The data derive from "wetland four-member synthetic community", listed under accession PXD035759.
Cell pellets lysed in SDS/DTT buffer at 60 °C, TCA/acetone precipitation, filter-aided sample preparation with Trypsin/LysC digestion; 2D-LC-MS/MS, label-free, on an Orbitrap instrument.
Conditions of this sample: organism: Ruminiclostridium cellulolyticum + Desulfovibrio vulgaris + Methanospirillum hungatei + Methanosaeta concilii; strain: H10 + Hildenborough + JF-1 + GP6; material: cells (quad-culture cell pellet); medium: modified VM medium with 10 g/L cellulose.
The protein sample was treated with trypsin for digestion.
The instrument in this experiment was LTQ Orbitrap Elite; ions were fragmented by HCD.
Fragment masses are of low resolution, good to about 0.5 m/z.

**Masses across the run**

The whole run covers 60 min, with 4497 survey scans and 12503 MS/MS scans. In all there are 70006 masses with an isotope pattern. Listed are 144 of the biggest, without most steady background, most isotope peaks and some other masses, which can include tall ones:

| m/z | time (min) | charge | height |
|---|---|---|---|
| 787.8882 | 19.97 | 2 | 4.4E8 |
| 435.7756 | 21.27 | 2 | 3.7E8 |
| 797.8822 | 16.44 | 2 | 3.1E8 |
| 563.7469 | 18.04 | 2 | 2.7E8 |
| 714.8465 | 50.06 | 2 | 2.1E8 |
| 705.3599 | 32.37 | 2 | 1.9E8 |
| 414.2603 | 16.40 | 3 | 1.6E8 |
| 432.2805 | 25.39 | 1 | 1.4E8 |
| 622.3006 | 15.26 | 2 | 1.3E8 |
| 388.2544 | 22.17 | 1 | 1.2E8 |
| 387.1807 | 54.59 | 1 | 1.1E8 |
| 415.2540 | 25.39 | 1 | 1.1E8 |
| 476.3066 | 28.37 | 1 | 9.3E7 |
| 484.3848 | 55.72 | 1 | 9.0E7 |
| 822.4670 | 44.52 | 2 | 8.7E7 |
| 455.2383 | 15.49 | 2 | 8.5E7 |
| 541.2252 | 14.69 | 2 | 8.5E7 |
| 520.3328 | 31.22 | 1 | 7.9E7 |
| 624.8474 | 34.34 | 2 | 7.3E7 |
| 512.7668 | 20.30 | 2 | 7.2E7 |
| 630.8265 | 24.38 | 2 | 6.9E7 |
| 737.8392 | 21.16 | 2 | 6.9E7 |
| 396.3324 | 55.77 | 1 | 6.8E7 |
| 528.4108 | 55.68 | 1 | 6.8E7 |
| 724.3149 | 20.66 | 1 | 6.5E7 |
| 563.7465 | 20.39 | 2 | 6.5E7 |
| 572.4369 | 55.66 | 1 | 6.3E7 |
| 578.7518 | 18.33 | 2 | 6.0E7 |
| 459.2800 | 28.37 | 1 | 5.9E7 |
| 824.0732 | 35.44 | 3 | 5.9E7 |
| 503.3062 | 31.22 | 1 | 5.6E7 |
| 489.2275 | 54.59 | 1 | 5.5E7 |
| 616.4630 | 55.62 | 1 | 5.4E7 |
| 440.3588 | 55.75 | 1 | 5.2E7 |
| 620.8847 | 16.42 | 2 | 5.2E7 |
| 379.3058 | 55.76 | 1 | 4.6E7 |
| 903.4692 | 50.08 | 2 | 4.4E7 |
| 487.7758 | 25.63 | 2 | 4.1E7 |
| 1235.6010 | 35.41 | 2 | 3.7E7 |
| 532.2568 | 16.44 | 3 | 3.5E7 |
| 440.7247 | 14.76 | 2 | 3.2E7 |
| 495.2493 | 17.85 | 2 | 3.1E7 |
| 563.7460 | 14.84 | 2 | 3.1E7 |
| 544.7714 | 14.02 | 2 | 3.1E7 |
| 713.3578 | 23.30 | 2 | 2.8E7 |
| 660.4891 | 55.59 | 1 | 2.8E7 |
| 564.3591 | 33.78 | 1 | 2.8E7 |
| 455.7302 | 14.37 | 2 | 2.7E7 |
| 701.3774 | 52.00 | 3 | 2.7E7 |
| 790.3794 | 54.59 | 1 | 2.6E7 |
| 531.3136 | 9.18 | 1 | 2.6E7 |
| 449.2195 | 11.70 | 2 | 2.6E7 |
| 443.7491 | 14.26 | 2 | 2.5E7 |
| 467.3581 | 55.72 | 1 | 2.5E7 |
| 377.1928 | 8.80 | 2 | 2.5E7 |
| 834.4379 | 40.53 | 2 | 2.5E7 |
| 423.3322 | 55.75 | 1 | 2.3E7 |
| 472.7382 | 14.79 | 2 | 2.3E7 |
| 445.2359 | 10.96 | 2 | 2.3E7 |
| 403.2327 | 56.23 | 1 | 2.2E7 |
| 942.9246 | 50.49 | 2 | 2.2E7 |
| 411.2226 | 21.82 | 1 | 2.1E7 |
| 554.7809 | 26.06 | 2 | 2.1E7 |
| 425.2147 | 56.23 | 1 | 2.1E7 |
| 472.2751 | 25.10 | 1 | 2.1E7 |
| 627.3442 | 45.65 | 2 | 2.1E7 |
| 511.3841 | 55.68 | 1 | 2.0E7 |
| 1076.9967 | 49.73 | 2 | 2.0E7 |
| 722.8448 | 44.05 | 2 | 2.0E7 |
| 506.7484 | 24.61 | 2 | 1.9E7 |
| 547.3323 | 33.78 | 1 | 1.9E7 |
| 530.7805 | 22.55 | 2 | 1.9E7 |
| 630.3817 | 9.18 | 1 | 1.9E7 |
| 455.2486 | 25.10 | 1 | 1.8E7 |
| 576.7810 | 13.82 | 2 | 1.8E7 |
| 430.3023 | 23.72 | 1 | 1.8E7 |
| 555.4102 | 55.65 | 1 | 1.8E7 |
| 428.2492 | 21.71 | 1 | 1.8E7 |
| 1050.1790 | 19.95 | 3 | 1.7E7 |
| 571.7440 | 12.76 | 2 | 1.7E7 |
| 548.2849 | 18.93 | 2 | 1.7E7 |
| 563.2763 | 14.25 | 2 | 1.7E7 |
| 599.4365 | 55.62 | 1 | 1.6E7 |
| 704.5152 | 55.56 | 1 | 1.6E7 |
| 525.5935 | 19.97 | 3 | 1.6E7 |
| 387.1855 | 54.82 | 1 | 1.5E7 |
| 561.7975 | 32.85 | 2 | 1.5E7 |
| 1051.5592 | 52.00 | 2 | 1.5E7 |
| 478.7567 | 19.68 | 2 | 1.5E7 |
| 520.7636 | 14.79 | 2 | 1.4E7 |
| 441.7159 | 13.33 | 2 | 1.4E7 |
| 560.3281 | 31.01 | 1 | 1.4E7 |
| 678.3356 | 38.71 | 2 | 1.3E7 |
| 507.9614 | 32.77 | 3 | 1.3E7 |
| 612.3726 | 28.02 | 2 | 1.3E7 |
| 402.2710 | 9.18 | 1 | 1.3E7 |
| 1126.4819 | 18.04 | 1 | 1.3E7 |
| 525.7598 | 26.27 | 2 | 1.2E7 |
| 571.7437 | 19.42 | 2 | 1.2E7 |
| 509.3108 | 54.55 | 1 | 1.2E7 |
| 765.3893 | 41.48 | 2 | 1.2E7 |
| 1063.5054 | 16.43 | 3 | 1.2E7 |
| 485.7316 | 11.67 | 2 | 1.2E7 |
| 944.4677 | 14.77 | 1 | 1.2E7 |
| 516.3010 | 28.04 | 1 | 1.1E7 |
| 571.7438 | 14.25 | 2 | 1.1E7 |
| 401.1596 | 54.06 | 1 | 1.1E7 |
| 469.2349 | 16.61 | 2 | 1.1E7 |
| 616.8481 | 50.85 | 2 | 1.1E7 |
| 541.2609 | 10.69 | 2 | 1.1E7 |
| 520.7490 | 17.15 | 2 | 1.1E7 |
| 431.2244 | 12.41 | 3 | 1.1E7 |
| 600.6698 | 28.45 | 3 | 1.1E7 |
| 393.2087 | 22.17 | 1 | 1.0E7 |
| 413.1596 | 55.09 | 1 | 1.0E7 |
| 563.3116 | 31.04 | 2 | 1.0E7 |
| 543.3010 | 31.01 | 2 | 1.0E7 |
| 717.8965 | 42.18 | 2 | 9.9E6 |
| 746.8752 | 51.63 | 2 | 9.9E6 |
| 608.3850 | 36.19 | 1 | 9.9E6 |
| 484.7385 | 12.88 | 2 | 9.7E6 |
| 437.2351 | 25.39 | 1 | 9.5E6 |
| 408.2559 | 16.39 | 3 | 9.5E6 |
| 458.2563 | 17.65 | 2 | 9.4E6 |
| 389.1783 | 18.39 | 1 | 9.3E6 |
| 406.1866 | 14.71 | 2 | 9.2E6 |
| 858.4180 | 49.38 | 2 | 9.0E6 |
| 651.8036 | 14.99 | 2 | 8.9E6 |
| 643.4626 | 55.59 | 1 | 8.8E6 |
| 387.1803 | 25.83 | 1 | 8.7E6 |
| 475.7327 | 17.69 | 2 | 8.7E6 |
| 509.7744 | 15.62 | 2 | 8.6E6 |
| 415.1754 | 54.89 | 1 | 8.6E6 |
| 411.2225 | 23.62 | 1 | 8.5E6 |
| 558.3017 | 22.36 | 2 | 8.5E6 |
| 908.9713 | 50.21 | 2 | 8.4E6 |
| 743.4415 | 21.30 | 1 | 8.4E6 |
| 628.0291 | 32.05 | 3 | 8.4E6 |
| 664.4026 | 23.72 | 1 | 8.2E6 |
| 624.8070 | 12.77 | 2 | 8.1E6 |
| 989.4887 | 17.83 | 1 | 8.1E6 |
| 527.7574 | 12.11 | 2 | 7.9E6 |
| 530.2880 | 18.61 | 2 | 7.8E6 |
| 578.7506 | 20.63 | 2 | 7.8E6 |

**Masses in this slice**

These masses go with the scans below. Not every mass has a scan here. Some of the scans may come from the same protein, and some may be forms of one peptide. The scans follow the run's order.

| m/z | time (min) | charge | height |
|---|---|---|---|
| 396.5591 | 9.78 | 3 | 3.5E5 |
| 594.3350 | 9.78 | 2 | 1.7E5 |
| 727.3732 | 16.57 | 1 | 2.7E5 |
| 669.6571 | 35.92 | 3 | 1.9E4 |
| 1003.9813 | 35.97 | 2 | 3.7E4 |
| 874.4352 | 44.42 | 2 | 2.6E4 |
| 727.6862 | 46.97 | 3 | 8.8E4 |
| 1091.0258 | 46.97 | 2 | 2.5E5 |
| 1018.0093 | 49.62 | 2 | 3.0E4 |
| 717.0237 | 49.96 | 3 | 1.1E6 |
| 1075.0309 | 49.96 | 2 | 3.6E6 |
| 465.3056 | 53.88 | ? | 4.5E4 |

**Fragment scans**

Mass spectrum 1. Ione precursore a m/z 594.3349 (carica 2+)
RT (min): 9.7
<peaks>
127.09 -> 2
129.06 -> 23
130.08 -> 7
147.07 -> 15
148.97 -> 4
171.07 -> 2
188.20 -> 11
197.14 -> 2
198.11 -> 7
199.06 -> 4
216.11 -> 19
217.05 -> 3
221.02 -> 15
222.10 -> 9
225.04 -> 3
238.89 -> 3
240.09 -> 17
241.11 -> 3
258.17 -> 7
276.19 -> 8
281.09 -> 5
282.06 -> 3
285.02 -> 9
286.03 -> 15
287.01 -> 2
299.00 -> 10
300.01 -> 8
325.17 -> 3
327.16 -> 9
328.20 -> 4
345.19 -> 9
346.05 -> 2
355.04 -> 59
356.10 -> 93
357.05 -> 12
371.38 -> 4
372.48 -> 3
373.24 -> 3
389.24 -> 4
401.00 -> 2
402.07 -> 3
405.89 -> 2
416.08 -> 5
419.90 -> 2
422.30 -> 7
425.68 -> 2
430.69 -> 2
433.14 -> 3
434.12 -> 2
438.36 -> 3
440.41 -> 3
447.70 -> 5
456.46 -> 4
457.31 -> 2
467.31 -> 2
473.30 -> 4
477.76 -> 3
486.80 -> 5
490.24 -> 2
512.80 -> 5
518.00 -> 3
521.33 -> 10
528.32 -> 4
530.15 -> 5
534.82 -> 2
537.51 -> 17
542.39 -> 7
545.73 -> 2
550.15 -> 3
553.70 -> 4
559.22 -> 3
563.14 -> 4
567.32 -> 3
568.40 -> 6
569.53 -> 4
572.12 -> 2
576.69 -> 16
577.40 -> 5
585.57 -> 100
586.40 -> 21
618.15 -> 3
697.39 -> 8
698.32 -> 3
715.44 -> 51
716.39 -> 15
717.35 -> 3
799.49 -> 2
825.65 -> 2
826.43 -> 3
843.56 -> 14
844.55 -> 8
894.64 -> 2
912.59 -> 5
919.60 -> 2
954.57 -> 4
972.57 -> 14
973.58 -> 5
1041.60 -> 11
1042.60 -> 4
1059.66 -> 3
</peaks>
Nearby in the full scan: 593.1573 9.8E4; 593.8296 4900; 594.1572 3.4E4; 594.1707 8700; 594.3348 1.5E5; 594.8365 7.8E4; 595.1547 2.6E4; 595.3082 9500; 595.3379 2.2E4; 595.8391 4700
Annotation: 147.07 = y1 +K, 276.19 = y2 +E, 389.24 = y3 +L, 715.44 = y6 +PTK, 843.56 = y7 +K, 972.57 = y8 +E, 537.51 = y9^2+ +T, 216.11 = b2 +NT, 345.19 = b3 +E, 473.30 = b4 +K, 799.49 = b7 +PTK, 912.59 = b8 +L, 1041.60 = b9 +E, 521.33 = b9^2+, 129.06 = y1-H2O, 258.17 = y2-H2O, 697.39 = y6-H2O, 954.57 = y8-H2O, 198.11 = b2-H2O, 327.16 = b3-H2O, 188.20 = a2, 585.57 = p-H2O^2+, 716.39 = y6 M+1, 844.55 = y7 M+1, 973.58 = y8 M+1, 1042.60 = b9 M+1
Leading candidate: NTEKPTKLEK
Confidence: firm
Protein: Peptidase domain protein (Ccel_2583, B8I6R9)

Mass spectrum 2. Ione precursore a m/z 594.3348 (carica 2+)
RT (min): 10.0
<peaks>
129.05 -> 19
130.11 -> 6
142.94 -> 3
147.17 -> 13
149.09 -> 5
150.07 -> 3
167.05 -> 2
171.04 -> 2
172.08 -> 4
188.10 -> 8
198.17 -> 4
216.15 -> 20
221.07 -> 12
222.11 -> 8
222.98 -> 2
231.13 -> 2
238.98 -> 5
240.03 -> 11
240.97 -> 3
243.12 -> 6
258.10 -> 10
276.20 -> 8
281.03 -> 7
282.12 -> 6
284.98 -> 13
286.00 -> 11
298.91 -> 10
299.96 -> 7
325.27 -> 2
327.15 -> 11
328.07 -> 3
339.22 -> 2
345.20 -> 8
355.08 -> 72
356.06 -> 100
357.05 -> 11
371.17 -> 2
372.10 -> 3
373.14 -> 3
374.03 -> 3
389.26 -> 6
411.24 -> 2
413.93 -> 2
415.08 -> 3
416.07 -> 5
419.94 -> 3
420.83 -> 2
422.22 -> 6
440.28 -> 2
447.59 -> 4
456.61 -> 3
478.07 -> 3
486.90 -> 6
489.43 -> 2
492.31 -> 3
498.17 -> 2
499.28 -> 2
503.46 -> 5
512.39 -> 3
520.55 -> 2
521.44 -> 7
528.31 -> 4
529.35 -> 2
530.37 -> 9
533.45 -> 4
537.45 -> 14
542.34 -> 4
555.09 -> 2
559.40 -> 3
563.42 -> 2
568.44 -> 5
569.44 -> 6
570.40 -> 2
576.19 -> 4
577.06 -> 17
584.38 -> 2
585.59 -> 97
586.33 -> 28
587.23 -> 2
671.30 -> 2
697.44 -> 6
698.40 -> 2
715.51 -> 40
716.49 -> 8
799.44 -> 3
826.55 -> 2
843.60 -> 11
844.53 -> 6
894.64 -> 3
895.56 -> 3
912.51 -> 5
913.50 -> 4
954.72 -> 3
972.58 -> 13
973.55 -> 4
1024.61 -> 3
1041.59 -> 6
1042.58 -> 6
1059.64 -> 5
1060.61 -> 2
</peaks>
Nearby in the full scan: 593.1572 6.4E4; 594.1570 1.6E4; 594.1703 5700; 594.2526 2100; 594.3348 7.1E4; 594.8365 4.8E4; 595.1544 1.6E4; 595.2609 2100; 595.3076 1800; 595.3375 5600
The same precursor as scan 1 and at about the same time. Shared peaks include scan 1's b9, y1, y2, y3, y6, y7, y8 and y9^2+.
Annotation: 147.17 = y1 +K, 276.20 = y2 +E, 389.26 = y3 +L, 715.51 = y6 +PTK, 843.60 = y7 +K, 972.58 = y8 +E, 537.45 = y9^2+ +T, 216.15 = b2 +NT, 345.20 = b3 +E, 671.30 = b6 +KPT, 799.44 = b7 +K, 912.51 = b8 +L, 1041.59 = b9 +E, 258.10 = y2-H2O, 697.44 = y6-H2O, 826.55 = y7-NH3, 198.17 = b2-H2O, 327.15 = b3-H2O, 894.64 = b8-H2O, 1024.61 = b9-NH3, 188.10 = a2, 585.59 = p-H2O^2+, 716.49 = y6 M+1, 844.53 = y7 M+1, 913.50 = b8 M+1, 973.55 = y8 M+1
Leading candidate: NTEKPTKLEK
Confidence: firm
Protein: Peptidase domain protein (Ccel_2583, B8I6R9)

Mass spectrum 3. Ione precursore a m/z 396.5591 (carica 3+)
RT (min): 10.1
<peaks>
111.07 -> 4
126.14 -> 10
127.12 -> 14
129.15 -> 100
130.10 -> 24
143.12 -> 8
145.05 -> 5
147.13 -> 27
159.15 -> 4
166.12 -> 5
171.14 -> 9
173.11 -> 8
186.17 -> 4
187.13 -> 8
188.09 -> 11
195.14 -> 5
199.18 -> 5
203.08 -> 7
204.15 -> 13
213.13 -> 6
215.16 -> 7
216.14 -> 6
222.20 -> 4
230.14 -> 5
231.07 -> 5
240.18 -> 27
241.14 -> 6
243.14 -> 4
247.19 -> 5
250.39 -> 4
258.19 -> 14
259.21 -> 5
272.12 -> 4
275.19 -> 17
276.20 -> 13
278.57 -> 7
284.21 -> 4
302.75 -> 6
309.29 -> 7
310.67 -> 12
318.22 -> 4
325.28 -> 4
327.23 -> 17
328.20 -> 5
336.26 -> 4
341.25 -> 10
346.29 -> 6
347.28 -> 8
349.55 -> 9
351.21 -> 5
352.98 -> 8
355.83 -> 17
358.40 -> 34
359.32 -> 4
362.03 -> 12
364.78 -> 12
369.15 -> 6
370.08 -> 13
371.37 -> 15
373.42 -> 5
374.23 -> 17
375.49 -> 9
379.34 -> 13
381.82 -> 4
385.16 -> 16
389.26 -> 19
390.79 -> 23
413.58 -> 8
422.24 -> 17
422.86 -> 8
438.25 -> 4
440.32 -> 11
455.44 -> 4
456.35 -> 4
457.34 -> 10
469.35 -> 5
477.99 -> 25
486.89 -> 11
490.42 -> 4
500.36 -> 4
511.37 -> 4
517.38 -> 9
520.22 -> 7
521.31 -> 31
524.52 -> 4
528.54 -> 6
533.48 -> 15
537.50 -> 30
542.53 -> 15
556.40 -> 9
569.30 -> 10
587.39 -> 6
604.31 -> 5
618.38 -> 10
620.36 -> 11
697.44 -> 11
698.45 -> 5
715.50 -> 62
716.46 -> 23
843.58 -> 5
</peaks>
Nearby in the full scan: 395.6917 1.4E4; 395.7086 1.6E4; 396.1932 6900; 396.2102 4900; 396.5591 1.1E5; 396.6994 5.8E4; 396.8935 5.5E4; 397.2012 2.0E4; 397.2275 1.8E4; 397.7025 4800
The same neutral mass as scan 1, in a different charge state and at about the same time. Shared peaks include that scan's b9^2+, y1, y3, y6, y7 and y9^2+.
Annotation: 147.13 = y1 +K, 389.26 = y3 +LE, 517.38 = y4 +K, 618.38 = y5 +T, 715.50 = y6 +P, 358.40 = y6^2+, 843.58 = y7 +K, 422.24 = y7^2+, 486.89 = y8^2+ +E, 537.50 = y9^2+ +T, 521.31 = b9^2+, 129.15 = y1-H2O, 258.19 = y2-H2O, 188.09 = a2, 327.23 = b3-H2O or b6-H2O^2+, 390.79 = p-H2O^3+, 716.46 = y6 M+1
Leading candidate: NTEKPTKLEK
Confidence: firm
Protein: Peptidase domain protein (Ccel_2583, B8I6R9)

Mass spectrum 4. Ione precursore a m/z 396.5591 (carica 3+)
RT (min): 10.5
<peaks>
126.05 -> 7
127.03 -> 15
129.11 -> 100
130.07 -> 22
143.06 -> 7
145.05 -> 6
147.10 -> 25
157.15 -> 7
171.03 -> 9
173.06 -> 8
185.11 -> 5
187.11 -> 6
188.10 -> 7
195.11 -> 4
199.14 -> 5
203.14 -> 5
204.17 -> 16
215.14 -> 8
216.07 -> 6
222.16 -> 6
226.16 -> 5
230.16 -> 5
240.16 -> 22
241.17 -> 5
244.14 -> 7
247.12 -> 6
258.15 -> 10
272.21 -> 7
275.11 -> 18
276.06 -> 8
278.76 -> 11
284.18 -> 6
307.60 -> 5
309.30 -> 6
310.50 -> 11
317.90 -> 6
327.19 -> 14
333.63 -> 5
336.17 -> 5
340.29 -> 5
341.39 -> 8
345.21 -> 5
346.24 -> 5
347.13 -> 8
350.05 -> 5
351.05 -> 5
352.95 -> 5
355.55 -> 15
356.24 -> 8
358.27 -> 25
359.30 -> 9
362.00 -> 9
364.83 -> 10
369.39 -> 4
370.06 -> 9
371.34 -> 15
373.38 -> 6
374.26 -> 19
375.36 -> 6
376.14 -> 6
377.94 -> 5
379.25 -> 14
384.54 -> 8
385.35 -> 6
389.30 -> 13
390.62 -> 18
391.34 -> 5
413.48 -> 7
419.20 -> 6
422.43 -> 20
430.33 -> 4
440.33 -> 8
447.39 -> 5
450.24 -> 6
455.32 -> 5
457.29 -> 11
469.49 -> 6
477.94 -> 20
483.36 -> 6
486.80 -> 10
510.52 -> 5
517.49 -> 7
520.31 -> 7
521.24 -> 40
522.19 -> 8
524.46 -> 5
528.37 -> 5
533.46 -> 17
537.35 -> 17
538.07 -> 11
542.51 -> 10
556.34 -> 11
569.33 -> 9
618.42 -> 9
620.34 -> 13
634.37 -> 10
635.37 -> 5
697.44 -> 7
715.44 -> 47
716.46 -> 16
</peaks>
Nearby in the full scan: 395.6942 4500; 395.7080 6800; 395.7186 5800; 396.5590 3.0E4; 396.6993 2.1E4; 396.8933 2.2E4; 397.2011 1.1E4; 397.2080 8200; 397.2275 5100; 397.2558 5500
The same precursor as scan 3 and at about the same time. Shared peaks include scan 3's y1, y3, y5, y6, y6^2+, y7^2+, y8^2+ and y9^2+.
Annotation: 147.10 = y1 +K, 389.30 = y3 +LE, 618.42 = y5 +TK, 715.44 = y6 +P, 358.27 = y6^2+, 422.43 = y7^2+ +K, 486.80 = y8^2+ +E, 537.35 = y9^2+ +T, 345.21 = b3 +NTE, 521.24 = b9^2+, 129.11 = y1-H2O, 258.15 = y2-H2O, 327.19 = b3-H2O or b6-H2O^2+, 716.46 = y6 M+1
Leading candidate: NTEKPTKLEK
Confidence: firm
Protein: Peptidase domain protein (Ccel_2583, B8I6R9)

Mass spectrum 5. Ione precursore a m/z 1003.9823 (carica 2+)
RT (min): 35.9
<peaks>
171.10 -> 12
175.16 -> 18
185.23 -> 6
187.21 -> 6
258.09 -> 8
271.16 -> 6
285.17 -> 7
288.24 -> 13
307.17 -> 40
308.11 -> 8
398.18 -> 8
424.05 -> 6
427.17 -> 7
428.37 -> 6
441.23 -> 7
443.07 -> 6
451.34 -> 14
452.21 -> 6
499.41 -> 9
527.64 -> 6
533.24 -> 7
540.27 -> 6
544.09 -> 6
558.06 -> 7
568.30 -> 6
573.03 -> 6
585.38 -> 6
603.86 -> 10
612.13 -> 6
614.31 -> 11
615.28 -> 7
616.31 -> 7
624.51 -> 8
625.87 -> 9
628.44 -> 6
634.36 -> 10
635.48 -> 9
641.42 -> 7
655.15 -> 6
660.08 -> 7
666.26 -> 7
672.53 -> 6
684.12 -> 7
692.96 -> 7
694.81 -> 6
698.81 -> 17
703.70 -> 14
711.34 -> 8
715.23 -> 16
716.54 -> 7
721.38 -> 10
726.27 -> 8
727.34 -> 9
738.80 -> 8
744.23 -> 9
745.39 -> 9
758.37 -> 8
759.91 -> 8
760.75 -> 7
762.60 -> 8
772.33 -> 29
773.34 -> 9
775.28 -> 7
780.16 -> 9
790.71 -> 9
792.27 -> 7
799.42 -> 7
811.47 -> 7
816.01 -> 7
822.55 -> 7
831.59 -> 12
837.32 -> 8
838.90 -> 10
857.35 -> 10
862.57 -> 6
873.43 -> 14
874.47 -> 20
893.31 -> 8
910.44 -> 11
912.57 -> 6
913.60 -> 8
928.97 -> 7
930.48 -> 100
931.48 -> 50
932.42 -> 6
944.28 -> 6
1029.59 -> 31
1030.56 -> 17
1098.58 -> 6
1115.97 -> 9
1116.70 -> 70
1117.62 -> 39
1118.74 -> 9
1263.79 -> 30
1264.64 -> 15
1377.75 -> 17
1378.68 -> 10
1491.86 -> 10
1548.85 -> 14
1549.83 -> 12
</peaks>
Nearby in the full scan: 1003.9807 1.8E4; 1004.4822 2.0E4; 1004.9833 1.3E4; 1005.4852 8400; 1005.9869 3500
Annotation: 175.16 = y1 +R, 288.24 = y2 +I, 451.34 = y3 +Y, 614.31 = y4 +Y, 715.23 = y5 +T, 772.33 = y6 +G, 930.48 = y8 +GT, 1029.59 = y9 +V, 1116.70 = y10 +S, 1263.79 = y11 +F, 1377.75 = y12 +N, 1491.86 = y13 +N, 1548.85 = y14 +G, 171.10 = b2 +AV, 258.09 = b3 +S, 744.23 = b8, 271.16 = y2-NH3, 912.57 = y8-H2O, 913.60 = y8-NH3, 1098.58 = y10-H2O, 441.23 = b5-H2O, 499.41 = b6-NH3, 726.27 = b8-H2O, 727.34 = b8-NH3, 874.47 = b9-NH3, 873.43 = y7 or b9-H2O, 773.34 = y6 M+1, 931.48 = y8 M+1, 1030.56 = y9 M+1, 1117.62 = y10 M+1, 1264.64 = y11 M+1, 1378.68 = y12 M+1, 1549.83 = y14 M+1
Leading candidate: AVSSNGNNFSVGTGTYYIR
Confidence: firm
Protein: Peptidase domain protein (Ccel_2583, B8I6R9)

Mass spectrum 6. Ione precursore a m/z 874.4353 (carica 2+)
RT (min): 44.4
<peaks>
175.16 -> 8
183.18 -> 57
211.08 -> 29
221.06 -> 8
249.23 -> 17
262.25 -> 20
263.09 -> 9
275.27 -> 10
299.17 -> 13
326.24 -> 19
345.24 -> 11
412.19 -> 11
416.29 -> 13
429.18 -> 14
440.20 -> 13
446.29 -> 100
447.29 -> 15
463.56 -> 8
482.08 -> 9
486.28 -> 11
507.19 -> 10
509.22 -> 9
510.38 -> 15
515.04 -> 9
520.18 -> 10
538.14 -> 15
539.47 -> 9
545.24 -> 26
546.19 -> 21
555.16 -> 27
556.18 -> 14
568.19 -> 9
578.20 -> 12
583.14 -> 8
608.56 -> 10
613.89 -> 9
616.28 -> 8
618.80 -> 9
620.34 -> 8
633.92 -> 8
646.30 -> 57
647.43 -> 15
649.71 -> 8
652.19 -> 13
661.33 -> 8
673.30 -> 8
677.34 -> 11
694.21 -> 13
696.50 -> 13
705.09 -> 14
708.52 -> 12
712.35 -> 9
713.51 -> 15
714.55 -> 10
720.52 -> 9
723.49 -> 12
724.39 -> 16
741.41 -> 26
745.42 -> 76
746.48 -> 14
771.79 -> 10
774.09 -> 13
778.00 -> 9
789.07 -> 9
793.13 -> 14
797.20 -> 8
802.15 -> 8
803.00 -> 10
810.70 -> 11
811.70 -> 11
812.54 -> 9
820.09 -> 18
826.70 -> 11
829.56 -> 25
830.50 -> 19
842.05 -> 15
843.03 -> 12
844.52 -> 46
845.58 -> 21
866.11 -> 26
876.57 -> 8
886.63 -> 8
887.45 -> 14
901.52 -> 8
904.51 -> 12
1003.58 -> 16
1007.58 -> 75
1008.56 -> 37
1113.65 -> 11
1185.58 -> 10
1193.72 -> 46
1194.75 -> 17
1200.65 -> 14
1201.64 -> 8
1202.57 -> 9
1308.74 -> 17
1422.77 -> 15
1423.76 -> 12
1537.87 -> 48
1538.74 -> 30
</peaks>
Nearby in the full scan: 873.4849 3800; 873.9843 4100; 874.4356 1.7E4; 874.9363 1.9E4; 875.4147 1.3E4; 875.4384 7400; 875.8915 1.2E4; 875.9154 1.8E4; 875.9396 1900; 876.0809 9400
Annotation: 175.16 = y1 +R, 262.25 = y2 +S, 446.29 = y4 +PS, 545.24 = y5 +V, 646.30 = y6 +T, 745.42 = y7 +V, 844.52 = y8 +V, 1007.58 = y9 +Y, 1193.72 = y10 +W, 1308.74 = y11 +D, 1422.77 = y12 +N, 1537.87 = y13 +D, 211.08 = b2 +PI, 326.24 = b3 +D, 440.20 = b4 +N, 555.16 = b5 +D, 741.41 = b6 +W, 904.51 = b7 +Y, 1003.58 = b8 +V, 724.39 = b6-NH3, 887.45 = b7-NH3, 1185.58 = b10-H2O, 183.18 = a2, 412.19 = a4, 876.57 = a7, 447.29 = y4 M+1, 647.43 = y6 M+1, 746.48 = y7 M+1, 845.58 = y8 M+1, 1008.56 = y9 M+1, 1194.75 = y10 M+1, 1423.76 = y12 M+1, 1538.74 = y13 M+1
Leading candidate: PIDNDWYVVTVPSSR
Confidence: firm
Protein: Peptidase domain protein (Ccel_2583, B8I6R9)

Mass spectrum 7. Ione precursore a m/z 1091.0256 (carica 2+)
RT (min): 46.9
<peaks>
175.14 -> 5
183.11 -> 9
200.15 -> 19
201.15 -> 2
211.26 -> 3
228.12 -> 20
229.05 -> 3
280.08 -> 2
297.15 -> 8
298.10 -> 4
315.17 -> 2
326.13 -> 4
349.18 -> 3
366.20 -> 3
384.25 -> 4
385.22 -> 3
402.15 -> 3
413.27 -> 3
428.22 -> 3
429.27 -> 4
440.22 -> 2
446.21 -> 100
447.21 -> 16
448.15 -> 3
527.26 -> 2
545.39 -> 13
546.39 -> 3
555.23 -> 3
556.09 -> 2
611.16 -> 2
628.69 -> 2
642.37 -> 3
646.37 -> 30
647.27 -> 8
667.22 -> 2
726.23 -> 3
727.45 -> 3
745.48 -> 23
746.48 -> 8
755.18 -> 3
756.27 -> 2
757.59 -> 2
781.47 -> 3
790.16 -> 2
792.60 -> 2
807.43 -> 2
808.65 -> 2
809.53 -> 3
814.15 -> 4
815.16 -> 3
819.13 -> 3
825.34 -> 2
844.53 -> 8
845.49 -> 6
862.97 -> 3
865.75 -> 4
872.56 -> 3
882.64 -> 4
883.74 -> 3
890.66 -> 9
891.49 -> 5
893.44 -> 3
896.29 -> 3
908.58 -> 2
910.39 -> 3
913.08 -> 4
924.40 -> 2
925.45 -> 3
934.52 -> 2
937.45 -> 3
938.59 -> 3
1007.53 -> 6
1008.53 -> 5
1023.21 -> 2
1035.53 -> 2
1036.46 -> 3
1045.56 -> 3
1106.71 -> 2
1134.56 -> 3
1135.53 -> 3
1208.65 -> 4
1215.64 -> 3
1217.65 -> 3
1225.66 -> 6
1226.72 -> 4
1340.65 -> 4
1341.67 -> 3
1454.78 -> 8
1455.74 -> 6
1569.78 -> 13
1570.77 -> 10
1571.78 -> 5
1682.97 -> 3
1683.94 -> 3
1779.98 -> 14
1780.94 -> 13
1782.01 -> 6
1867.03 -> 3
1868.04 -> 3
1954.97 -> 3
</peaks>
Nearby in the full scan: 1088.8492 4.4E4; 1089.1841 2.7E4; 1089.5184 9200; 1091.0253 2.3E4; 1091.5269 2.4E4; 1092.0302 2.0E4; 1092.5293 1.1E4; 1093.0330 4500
Compared with scan 6, this peptide measures about 433.18 Da heavier. Shared peaks include that scan's y1, y4, y5, y6, y7, y8 and y9.
Annotation: 175.14 = y1 +R, 349.18 = y3 +SS, 446.21 = y4 +P, 545.39 = y5 +V, 646.37 = y6 +T, 745.48 = y7 +V, 844.53 = y8 +V, 1007.53 = y9 +Y, 1225.66 = y10 +W(+31.99), 1340.65 = y11 +D, 1454.78 = y12 +N, 1569.78 = y13 +D, 1682.97 = y14 +I, 1779.98 = y15 +P, 890.66 = y15^2+, 1867.03 = y16 +S, 228.12 = b2 +NL, 315.17 = b3 +S, 402.15 = b4 +S, 428.22 = y4-H2O, 429.27 = y4-NH3, 527.26 = y5-H2O, 1208.65 = y10-NH3, 211.26 = b2-NH3, 297.15 = b3-H2O, 384.25 = b4-H2O, 200.15 = a2, 447.21 = y4 M+1, 546.39 = y5 M+1, 647.27 = y6 M+1, 746.48 = y7 M+1, 1008.53 = y9 M+1, 1226.72 = y10 M+1, 1341.67 = y11 M+1, 1455.74 = y12 M+1, 1570.77 = y13 M+1, 1683.94 = y14 M+1, 1780.94 = y15 M+1, 1868.04 = y16 M+1
Leading candidate: NLSSPIDNDW(+31.99)YVVTVPSSR
Confidence: good
Protein: Peptidase domain protein (Ccel_2583, B8I6R9)

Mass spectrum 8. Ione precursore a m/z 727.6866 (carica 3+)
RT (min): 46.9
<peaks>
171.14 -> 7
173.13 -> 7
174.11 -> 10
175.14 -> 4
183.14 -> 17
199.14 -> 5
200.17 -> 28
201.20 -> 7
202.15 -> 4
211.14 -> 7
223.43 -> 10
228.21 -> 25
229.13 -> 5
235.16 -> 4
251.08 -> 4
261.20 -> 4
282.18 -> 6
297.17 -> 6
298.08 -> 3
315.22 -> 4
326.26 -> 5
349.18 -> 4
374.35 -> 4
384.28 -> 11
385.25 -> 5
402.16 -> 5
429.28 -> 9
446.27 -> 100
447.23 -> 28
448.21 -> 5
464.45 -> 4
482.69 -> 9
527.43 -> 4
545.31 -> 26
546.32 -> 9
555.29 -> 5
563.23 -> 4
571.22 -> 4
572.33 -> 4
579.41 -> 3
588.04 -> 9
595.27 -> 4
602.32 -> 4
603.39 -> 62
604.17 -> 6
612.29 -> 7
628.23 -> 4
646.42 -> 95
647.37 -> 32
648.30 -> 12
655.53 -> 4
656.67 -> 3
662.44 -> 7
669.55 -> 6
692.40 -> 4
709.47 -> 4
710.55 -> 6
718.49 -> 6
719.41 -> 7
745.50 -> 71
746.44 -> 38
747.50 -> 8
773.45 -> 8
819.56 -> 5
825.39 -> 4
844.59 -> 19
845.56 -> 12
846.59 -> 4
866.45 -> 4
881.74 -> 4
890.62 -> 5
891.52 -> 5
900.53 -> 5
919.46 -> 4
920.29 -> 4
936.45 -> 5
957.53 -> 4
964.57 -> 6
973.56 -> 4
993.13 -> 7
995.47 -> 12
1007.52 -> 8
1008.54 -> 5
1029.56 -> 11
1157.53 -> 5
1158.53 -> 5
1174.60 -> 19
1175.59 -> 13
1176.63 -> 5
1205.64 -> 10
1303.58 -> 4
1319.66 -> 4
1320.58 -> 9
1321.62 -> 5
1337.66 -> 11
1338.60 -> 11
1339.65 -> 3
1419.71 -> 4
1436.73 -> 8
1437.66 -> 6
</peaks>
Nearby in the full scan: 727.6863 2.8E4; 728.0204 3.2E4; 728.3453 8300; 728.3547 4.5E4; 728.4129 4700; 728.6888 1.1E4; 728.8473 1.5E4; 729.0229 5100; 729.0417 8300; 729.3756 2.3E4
Same neutral mass as scan 7, in a different charge state and at about the same time. The peaks in common include scan 7's y3, y4, y5, y6, y7, y8, y9 and y15^2+.
Annotation: 349.18 = y3 +SSR, 446.27 = y4 +P, 545.31 = y5 +V, 646.42 = y6 +T, 745.50 = y7 +V, 844.59 = y8 +V, 1007.52 = y9 +Y, 890.62 = y15^2+, 228.21 = b2 +NL, 315.22 = b3 +S, 1174.60 = b10, 588.04 = b10^2+, 1337.66 = b11 +Y, 1436.73 = b12 +V, 429.28 = y4-NH3, 527.43 = y5-H2O, 211.14 = b2-NH3, 384.28 = b4-H2O, 1157.53 = b10-NH3, 1319.66 = b11-H2O, 1320.58 = b11-NH3, 1419.71 = b12-NH3, 200.17 = a2, 447.23 = y4 M+1, 546.32 = y5 M+1, 647.37 = y6 M+1, 746.44 = y7 M+1, 845.56 = y8 M+1, 1008.54 = y9 M+1, 1175.59 = b10 M+1, 1321.62 = b11-NH3 M+1, 1338.60 = b11 M+1, 1437.66 = b12 M+1
Leading candidate: NLSSPIDNDW(+31.99)YVVTVPSSR
Confidence: fair
Protein: Peptidase domain protein (Ccel_2583, B8I6R9), if the peptide is right

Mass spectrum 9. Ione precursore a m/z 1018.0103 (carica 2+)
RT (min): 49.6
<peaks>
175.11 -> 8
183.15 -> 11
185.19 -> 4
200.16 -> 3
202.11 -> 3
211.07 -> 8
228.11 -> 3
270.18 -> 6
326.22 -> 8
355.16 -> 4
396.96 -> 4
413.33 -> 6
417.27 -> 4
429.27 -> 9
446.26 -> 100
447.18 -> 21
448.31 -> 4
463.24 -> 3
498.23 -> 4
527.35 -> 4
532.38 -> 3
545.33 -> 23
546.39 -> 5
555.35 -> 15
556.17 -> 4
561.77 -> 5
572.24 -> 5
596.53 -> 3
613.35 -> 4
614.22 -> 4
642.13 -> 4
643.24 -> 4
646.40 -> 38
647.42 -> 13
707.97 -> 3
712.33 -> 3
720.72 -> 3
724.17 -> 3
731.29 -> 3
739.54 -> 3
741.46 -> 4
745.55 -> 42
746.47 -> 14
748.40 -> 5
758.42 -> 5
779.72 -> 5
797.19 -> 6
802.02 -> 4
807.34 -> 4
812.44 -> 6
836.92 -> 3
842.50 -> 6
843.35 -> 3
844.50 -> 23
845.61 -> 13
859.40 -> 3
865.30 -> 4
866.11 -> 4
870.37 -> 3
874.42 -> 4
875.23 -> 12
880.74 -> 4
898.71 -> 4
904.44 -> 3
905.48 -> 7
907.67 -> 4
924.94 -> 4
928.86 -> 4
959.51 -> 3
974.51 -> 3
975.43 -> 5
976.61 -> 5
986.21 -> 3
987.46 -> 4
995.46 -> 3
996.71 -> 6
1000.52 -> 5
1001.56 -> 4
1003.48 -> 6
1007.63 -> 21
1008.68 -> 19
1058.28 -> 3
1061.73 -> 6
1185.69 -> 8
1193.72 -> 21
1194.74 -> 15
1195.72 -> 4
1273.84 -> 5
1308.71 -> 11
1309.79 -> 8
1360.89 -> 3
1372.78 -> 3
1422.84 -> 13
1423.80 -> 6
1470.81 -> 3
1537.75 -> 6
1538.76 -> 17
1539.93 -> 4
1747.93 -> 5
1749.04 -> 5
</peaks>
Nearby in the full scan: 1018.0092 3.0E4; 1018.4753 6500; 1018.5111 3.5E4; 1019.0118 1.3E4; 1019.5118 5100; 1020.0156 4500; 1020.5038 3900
Against scan 6, this peptide measures about 287.15 Da heavier. Recurring here: scan 6's y6, y7, y8, y9, y10, y11, y12 and y13. Moved by the same mass: that scan's b3 to 613.35 (b6 here), b5 to 842.50 (b8 here).
Annotation: 175.11 = y1 +R, 446.26 = y4 +PSS, 545.33 = y5 +V, 646.40 = y6 +T, 745.55 = y7 +V, 844.50 = y8 +V, 1007.63 = y9 +Y, 1193.72 = y10 +W, 1308.71 = y11 +D, 1422.84 = y12 +N, 1537.75 = y13 +D, 1747.93 = y15 +PI, 613.35 = b6, 842.50 = b8 +ND, 429.27 = y4-NH3, 527.35 = y5-H2O, 183.15 = b2-H2O, 270.18 = b3-H2O, 1372.78 = b12-NH3, 1000.52 = a9, 447.18 = y4 M+1, 546.39 = y5 M+1, 647.42 = y6 M+1, 746.47 = y7 M+1, 843.35 = b8 M+1, 845.61 = y8 M+1, 1194.74 = y10 M+1, 1309.79 = y11 M+1, 1423.80 = y12 M+1, 1749.04 = y15 M+1
Leading candidate: LSSPIDNDWYVVTVPSSR
Confidence: firm
Protein: Peptidase domain protein (Ccel_2583, B8I6R9)

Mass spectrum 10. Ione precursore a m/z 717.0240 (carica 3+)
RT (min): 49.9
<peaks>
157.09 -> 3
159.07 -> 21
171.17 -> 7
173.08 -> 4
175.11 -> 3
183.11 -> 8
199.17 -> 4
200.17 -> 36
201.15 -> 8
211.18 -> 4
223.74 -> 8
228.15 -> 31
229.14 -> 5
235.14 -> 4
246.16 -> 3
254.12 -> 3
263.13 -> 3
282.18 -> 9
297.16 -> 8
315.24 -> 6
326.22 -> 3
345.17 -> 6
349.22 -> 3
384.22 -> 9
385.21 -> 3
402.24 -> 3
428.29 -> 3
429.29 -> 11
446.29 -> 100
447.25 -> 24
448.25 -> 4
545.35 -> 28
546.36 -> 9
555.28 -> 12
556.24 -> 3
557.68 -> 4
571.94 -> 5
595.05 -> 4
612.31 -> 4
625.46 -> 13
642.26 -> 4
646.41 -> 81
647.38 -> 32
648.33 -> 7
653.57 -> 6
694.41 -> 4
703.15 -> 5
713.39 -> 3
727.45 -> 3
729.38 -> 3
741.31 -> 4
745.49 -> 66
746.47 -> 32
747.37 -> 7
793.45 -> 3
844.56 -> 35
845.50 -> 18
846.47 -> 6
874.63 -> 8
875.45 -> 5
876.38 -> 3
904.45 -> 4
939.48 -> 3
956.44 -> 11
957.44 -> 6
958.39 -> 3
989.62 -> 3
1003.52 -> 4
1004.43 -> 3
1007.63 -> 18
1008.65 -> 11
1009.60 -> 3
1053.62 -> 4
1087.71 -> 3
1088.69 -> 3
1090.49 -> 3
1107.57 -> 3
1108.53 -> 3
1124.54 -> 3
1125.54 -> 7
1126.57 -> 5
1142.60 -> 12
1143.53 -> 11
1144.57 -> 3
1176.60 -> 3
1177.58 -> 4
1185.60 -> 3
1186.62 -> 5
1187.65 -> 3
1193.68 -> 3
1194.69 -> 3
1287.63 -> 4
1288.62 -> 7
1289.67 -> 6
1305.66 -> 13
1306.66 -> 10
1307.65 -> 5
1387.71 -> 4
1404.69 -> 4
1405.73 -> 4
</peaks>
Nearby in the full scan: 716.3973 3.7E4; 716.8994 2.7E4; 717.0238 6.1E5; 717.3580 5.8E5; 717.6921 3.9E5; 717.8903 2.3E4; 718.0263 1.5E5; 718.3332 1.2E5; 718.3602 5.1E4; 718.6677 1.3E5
Against scan 7, this peptide measures about 31.99 Da lighter. The peaks in common include scan 7's b4, y3, y4, y5, y6, y7, y8 and y9. Shifted by that mass, divided by the ion's charge: that scan's y10 to 1193.68, y15^2+ to 874.63.
Annotation: 349.22 = y3 +SSR, 446.29 = y4 +P, 223.74 = y4^2+, 545.35 = y5 +V, 646.41 = y6 +T, 745.49 = y7 +V, 844.56 = y8 +V, 1007.63 = y9 +Y, 1193.68 = y10 +W, 874.63 = y15^2+, 228.15 = b2 +NL, 315.24 = b3 +S, 402.24 = b4 +S, 612.31 = b6 +PI, 956.44 = b9 +DND, 1142.60 = b10 +W, 1305.66 = b11 +Y, 1404.69 = b12 +V, 428.29 = y4-H2O, 429.29 = y4-NH3, 989.62 = y9-H2O, 211.18 = b2-NH3, 384.22 = b4-H2O, 939.48 = b9-NH3, 1124.54 = b10-H2O, 1287.63 = b11-H2O, 1288.62 = b11-NH3, 1387.71 = b12-NH3, 200.17 = a2, 159.07 = imm W, 447.25 = y4 M+1, 546.36 = y5 M+1, 647.38 = y6 M+1, 746.47 = y7 M+1, 845.50 = y8 M+1, 957.44 = b9 M+1, 1008.65 = y9 M+1, 1194.69 = y10 M+1, 1289.67 = b11-NH3 M+1, 1306.66 = b11 M+1
Leading candidate: NLSSPIDNDWYVVTVPSSR
Confidence: firm
Protein: Peptidase domain protein (Ccel_2583, B8I6R9)

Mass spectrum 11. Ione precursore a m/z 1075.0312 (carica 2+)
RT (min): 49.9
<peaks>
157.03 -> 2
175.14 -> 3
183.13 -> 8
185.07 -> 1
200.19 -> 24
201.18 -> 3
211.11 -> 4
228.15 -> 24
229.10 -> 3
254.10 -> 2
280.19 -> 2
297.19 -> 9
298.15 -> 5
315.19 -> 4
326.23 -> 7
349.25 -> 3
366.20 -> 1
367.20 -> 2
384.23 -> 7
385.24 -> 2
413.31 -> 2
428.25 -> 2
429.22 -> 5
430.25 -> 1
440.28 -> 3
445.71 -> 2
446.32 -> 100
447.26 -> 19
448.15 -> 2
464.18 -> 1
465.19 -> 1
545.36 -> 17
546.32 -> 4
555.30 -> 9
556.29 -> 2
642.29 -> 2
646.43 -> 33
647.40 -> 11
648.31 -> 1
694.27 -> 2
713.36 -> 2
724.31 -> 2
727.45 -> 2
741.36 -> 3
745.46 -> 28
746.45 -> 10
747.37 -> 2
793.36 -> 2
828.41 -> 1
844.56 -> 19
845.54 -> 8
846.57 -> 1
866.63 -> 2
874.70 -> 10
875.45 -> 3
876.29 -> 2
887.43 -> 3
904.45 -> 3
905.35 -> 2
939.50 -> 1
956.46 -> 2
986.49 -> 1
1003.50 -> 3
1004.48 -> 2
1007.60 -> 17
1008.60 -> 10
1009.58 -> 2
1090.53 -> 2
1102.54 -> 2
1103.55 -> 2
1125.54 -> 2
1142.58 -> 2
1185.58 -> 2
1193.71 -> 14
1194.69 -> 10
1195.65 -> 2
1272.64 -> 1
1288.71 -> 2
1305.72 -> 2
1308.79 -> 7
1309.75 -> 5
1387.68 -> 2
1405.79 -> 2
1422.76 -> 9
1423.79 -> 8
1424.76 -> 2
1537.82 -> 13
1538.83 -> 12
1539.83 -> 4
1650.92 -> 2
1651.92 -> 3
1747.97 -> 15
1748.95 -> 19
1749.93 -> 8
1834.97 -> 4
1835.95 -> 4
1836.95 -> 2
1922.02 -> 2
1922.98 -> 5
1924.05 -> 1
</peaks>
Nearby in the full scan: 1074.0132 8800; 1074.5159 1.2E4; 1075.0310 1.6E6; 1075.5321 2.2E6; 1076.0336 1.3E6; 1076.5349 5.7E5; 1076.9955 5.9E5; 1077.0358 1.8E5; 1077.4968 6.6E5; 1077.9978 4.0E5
Same neutral mass as scan 10, in a different charge state and at about the same time. Shared peaks include that scan's y4, y5, y6, y7, y8, y9, y10 and y15^2+.
Annotation: 175.14 = y1 +R, 349.25 = y3 +SS, 446.32 = y4 +P, 545.36 = y5 +V, 646.43 = y6 +T, 745.46 = y7 +V, 844.56 = y8 +V, 1007.60 = y9 +Y, 1193.71 = y10 +W, 1308.79 = y11 +D, 1422.76 = y12 +N, 1537.82 = y13 +D, 1650.92 = y14 +I, 1747.97 = y15 +P, 874.70 = y15^2+, 1834.97 = y16 +S, 1922.02 = y17 +S, 228.15 = b2 +NL, 315.19 = b3 +S, 956.46 = b9, 1142.58 = b10 +W, 428.25 = y4-H2O, 429.22 = y4-NH3, 211.11 = b2-NH3, 297.19 = b3-H2O, 384.23 = b4-H2O, 200.19 = a2, 430.25 = y4-NH3 M+1, 447.26 = y4 M+1, 546.32 = y5 M+1, 647.40 = y6 M+1, 746.45 = y7 M+1, 845.54 = y8 M+1, 1008.60 = y9 M+1, 1194.69 = y10 M+1, 1309.75 = y11 M+1, 1423.79 = y12 M+1, 1538.83 = y13 M+1, 1748.95 = y15 M+1, 1835.95 = y16 M+1
Leading candidate: NLSSPIDNDWYVVTVPSSR
Confidence: firm
Protein: Peptidase domain protein (Ccel_2583, B8I6R9)

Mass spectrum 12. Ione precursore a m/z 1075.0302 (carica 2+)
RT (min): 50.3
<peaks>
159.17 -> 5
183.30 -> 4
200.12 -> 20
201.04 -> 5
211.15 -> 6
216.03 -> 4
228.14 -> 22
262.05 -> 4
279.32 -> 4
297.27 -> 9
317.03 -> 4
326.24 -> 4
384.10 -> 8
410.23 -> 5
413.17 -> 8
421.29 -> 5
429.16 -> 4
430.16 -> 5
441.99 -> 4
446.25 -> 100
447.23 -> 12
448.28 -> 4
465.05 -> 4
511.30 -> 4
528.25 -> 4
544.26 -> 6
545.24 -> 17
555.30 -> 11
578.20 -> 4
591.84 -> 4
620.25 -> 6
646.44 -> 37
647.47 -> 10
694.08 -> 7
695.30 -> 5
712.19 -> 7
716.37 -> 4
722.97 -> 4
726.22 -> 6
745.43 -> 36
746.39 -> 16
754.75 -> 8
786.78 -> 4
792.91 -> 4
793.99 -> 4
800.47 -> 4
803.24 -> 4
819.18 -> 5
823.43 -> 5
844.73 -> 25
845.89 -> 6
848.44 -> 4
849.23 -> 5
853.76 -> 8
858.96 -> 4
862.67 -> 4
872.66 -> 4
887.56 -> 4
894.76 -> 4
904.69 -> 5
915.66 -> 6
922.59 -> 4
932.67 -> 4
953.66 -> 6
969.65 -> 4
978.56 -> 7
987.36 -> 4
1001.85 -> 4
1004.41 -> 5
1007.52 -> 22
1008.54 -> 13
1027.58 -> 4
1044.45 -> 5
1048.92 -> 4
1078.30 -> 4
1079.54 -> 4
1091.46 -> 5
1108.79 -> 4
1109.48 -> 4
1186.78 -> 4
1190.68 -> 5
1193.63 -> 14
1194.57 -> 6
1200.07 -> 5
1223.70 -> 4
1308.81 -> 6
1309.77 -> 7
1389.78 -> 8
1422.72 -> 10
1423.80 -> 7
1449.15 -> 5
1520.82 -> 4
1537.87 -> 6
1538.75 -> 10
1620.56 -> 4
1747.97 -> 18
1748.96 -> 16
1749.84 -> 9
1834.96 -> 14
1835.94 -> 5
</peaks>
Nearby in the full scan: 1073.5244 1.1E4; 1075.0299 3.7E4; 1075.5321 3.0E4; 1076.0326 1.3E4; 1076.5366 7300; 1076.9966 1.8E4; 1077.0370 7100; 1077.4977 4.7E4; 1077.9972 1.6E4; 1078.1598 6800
Same precursor as scan 11 and at about the same time. Recurring here: that scan's y7, y9, y10, y11, y12, y13, y15 and y16.
Annotation: 262.05 = y2 +SR, 446.25 = y4 +PS, 545.24 = y5 +V, 646.44 = y6 +T, 745.43 = y7 +V, 1007.52 = y9 +YV, 1193.63 = y10 +W, 1308.81 = y11 +D, 1422.72 = y12 +N, 1537.87 = y13 +D, 1747.97 = y15 +PI, 1834.96 = y16 +S, 228.14 = b2 +NL, 429.16 = y4-NH3, 528.25 = y5-NH3, 211.15 = b2-NH3, 297.27 = b3-H2O, 384.10 = b4-H2O, 823.43 = b8-H2O, 200.12 = a2, 159.17 = imm W, 447.23 = y4 M+1, 647.47 = y6 M+1, 746.39 = y7 M+1, 1008.54 = y9 M+1, 1194.57 = y10 M+1, 1423.80 = y12 M+1, 1748.96 = y15 M+1, 1835.94 = y16 M+1
Leading candidate: NLSSPIDNDWYVVTVPSSR
Confidence: firm
Protein: Peptidase domain protein (Ccel_2583, B8I6R9)

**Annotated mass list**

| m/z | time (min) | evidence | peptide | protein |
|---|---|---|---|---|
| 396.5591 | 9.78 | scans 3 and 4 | NTEKPTKLEK | Peptidase domain protein (B8I6R9) |
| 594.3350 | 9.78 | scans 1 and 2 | NTEKPTKLEK | Peptidase domain protein (B8I6R9) |
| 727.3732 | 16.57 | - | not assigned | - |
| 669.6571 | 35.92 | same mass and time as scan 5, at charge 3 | AVSSNGNNFSVGTGTYYIR | Peptidase domain protein (B8I6R9) |
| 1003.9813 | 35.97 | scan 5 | AVSSNGNNFSVGTGTYYIR | Peptidase domain protein (B8I6R9) |
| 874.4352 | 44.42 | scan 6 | PIDNDWYVVTVPSSR | Peptidase domain protein (B8I6R9) |
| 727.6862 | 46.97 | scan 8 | NLSSPIDNDW(+31.99)YVVTVPSSR (uncertain) | Peptidase domain protein (B8I6R9), if the peptide is right |
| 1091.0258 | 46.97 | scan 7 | NLSSPIDNDW(+31.99)YVVTVPSSR | Peptidase domain protein (B8I6R9) |
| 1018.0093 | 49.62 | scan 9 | LSSPIDNDWYVVTVPSSR | Peptidase domain protein (B8I6R9) |
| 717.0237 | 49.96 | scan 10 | NLSSPIDNDWYVVTVPSSR | Peptidase domain protein (B8I6R9) |
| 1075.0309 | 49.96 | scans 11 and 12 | NLSSPIDNDWYVVTVPSSR | Peptidase domain protein (B8I6R9) |
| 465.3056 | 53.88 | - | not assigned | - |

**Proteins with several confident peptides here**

- Scans 1, 2, 3, 4, 5, 6, 7, 9, 10, 11 and 12: 5 peptides of Peptidase domain protein (Ccel_2583, B8I6R9). These scans cover residues 63-72, 246-264 and 298-316 of its 489 residues. Scan 8 may belong here too.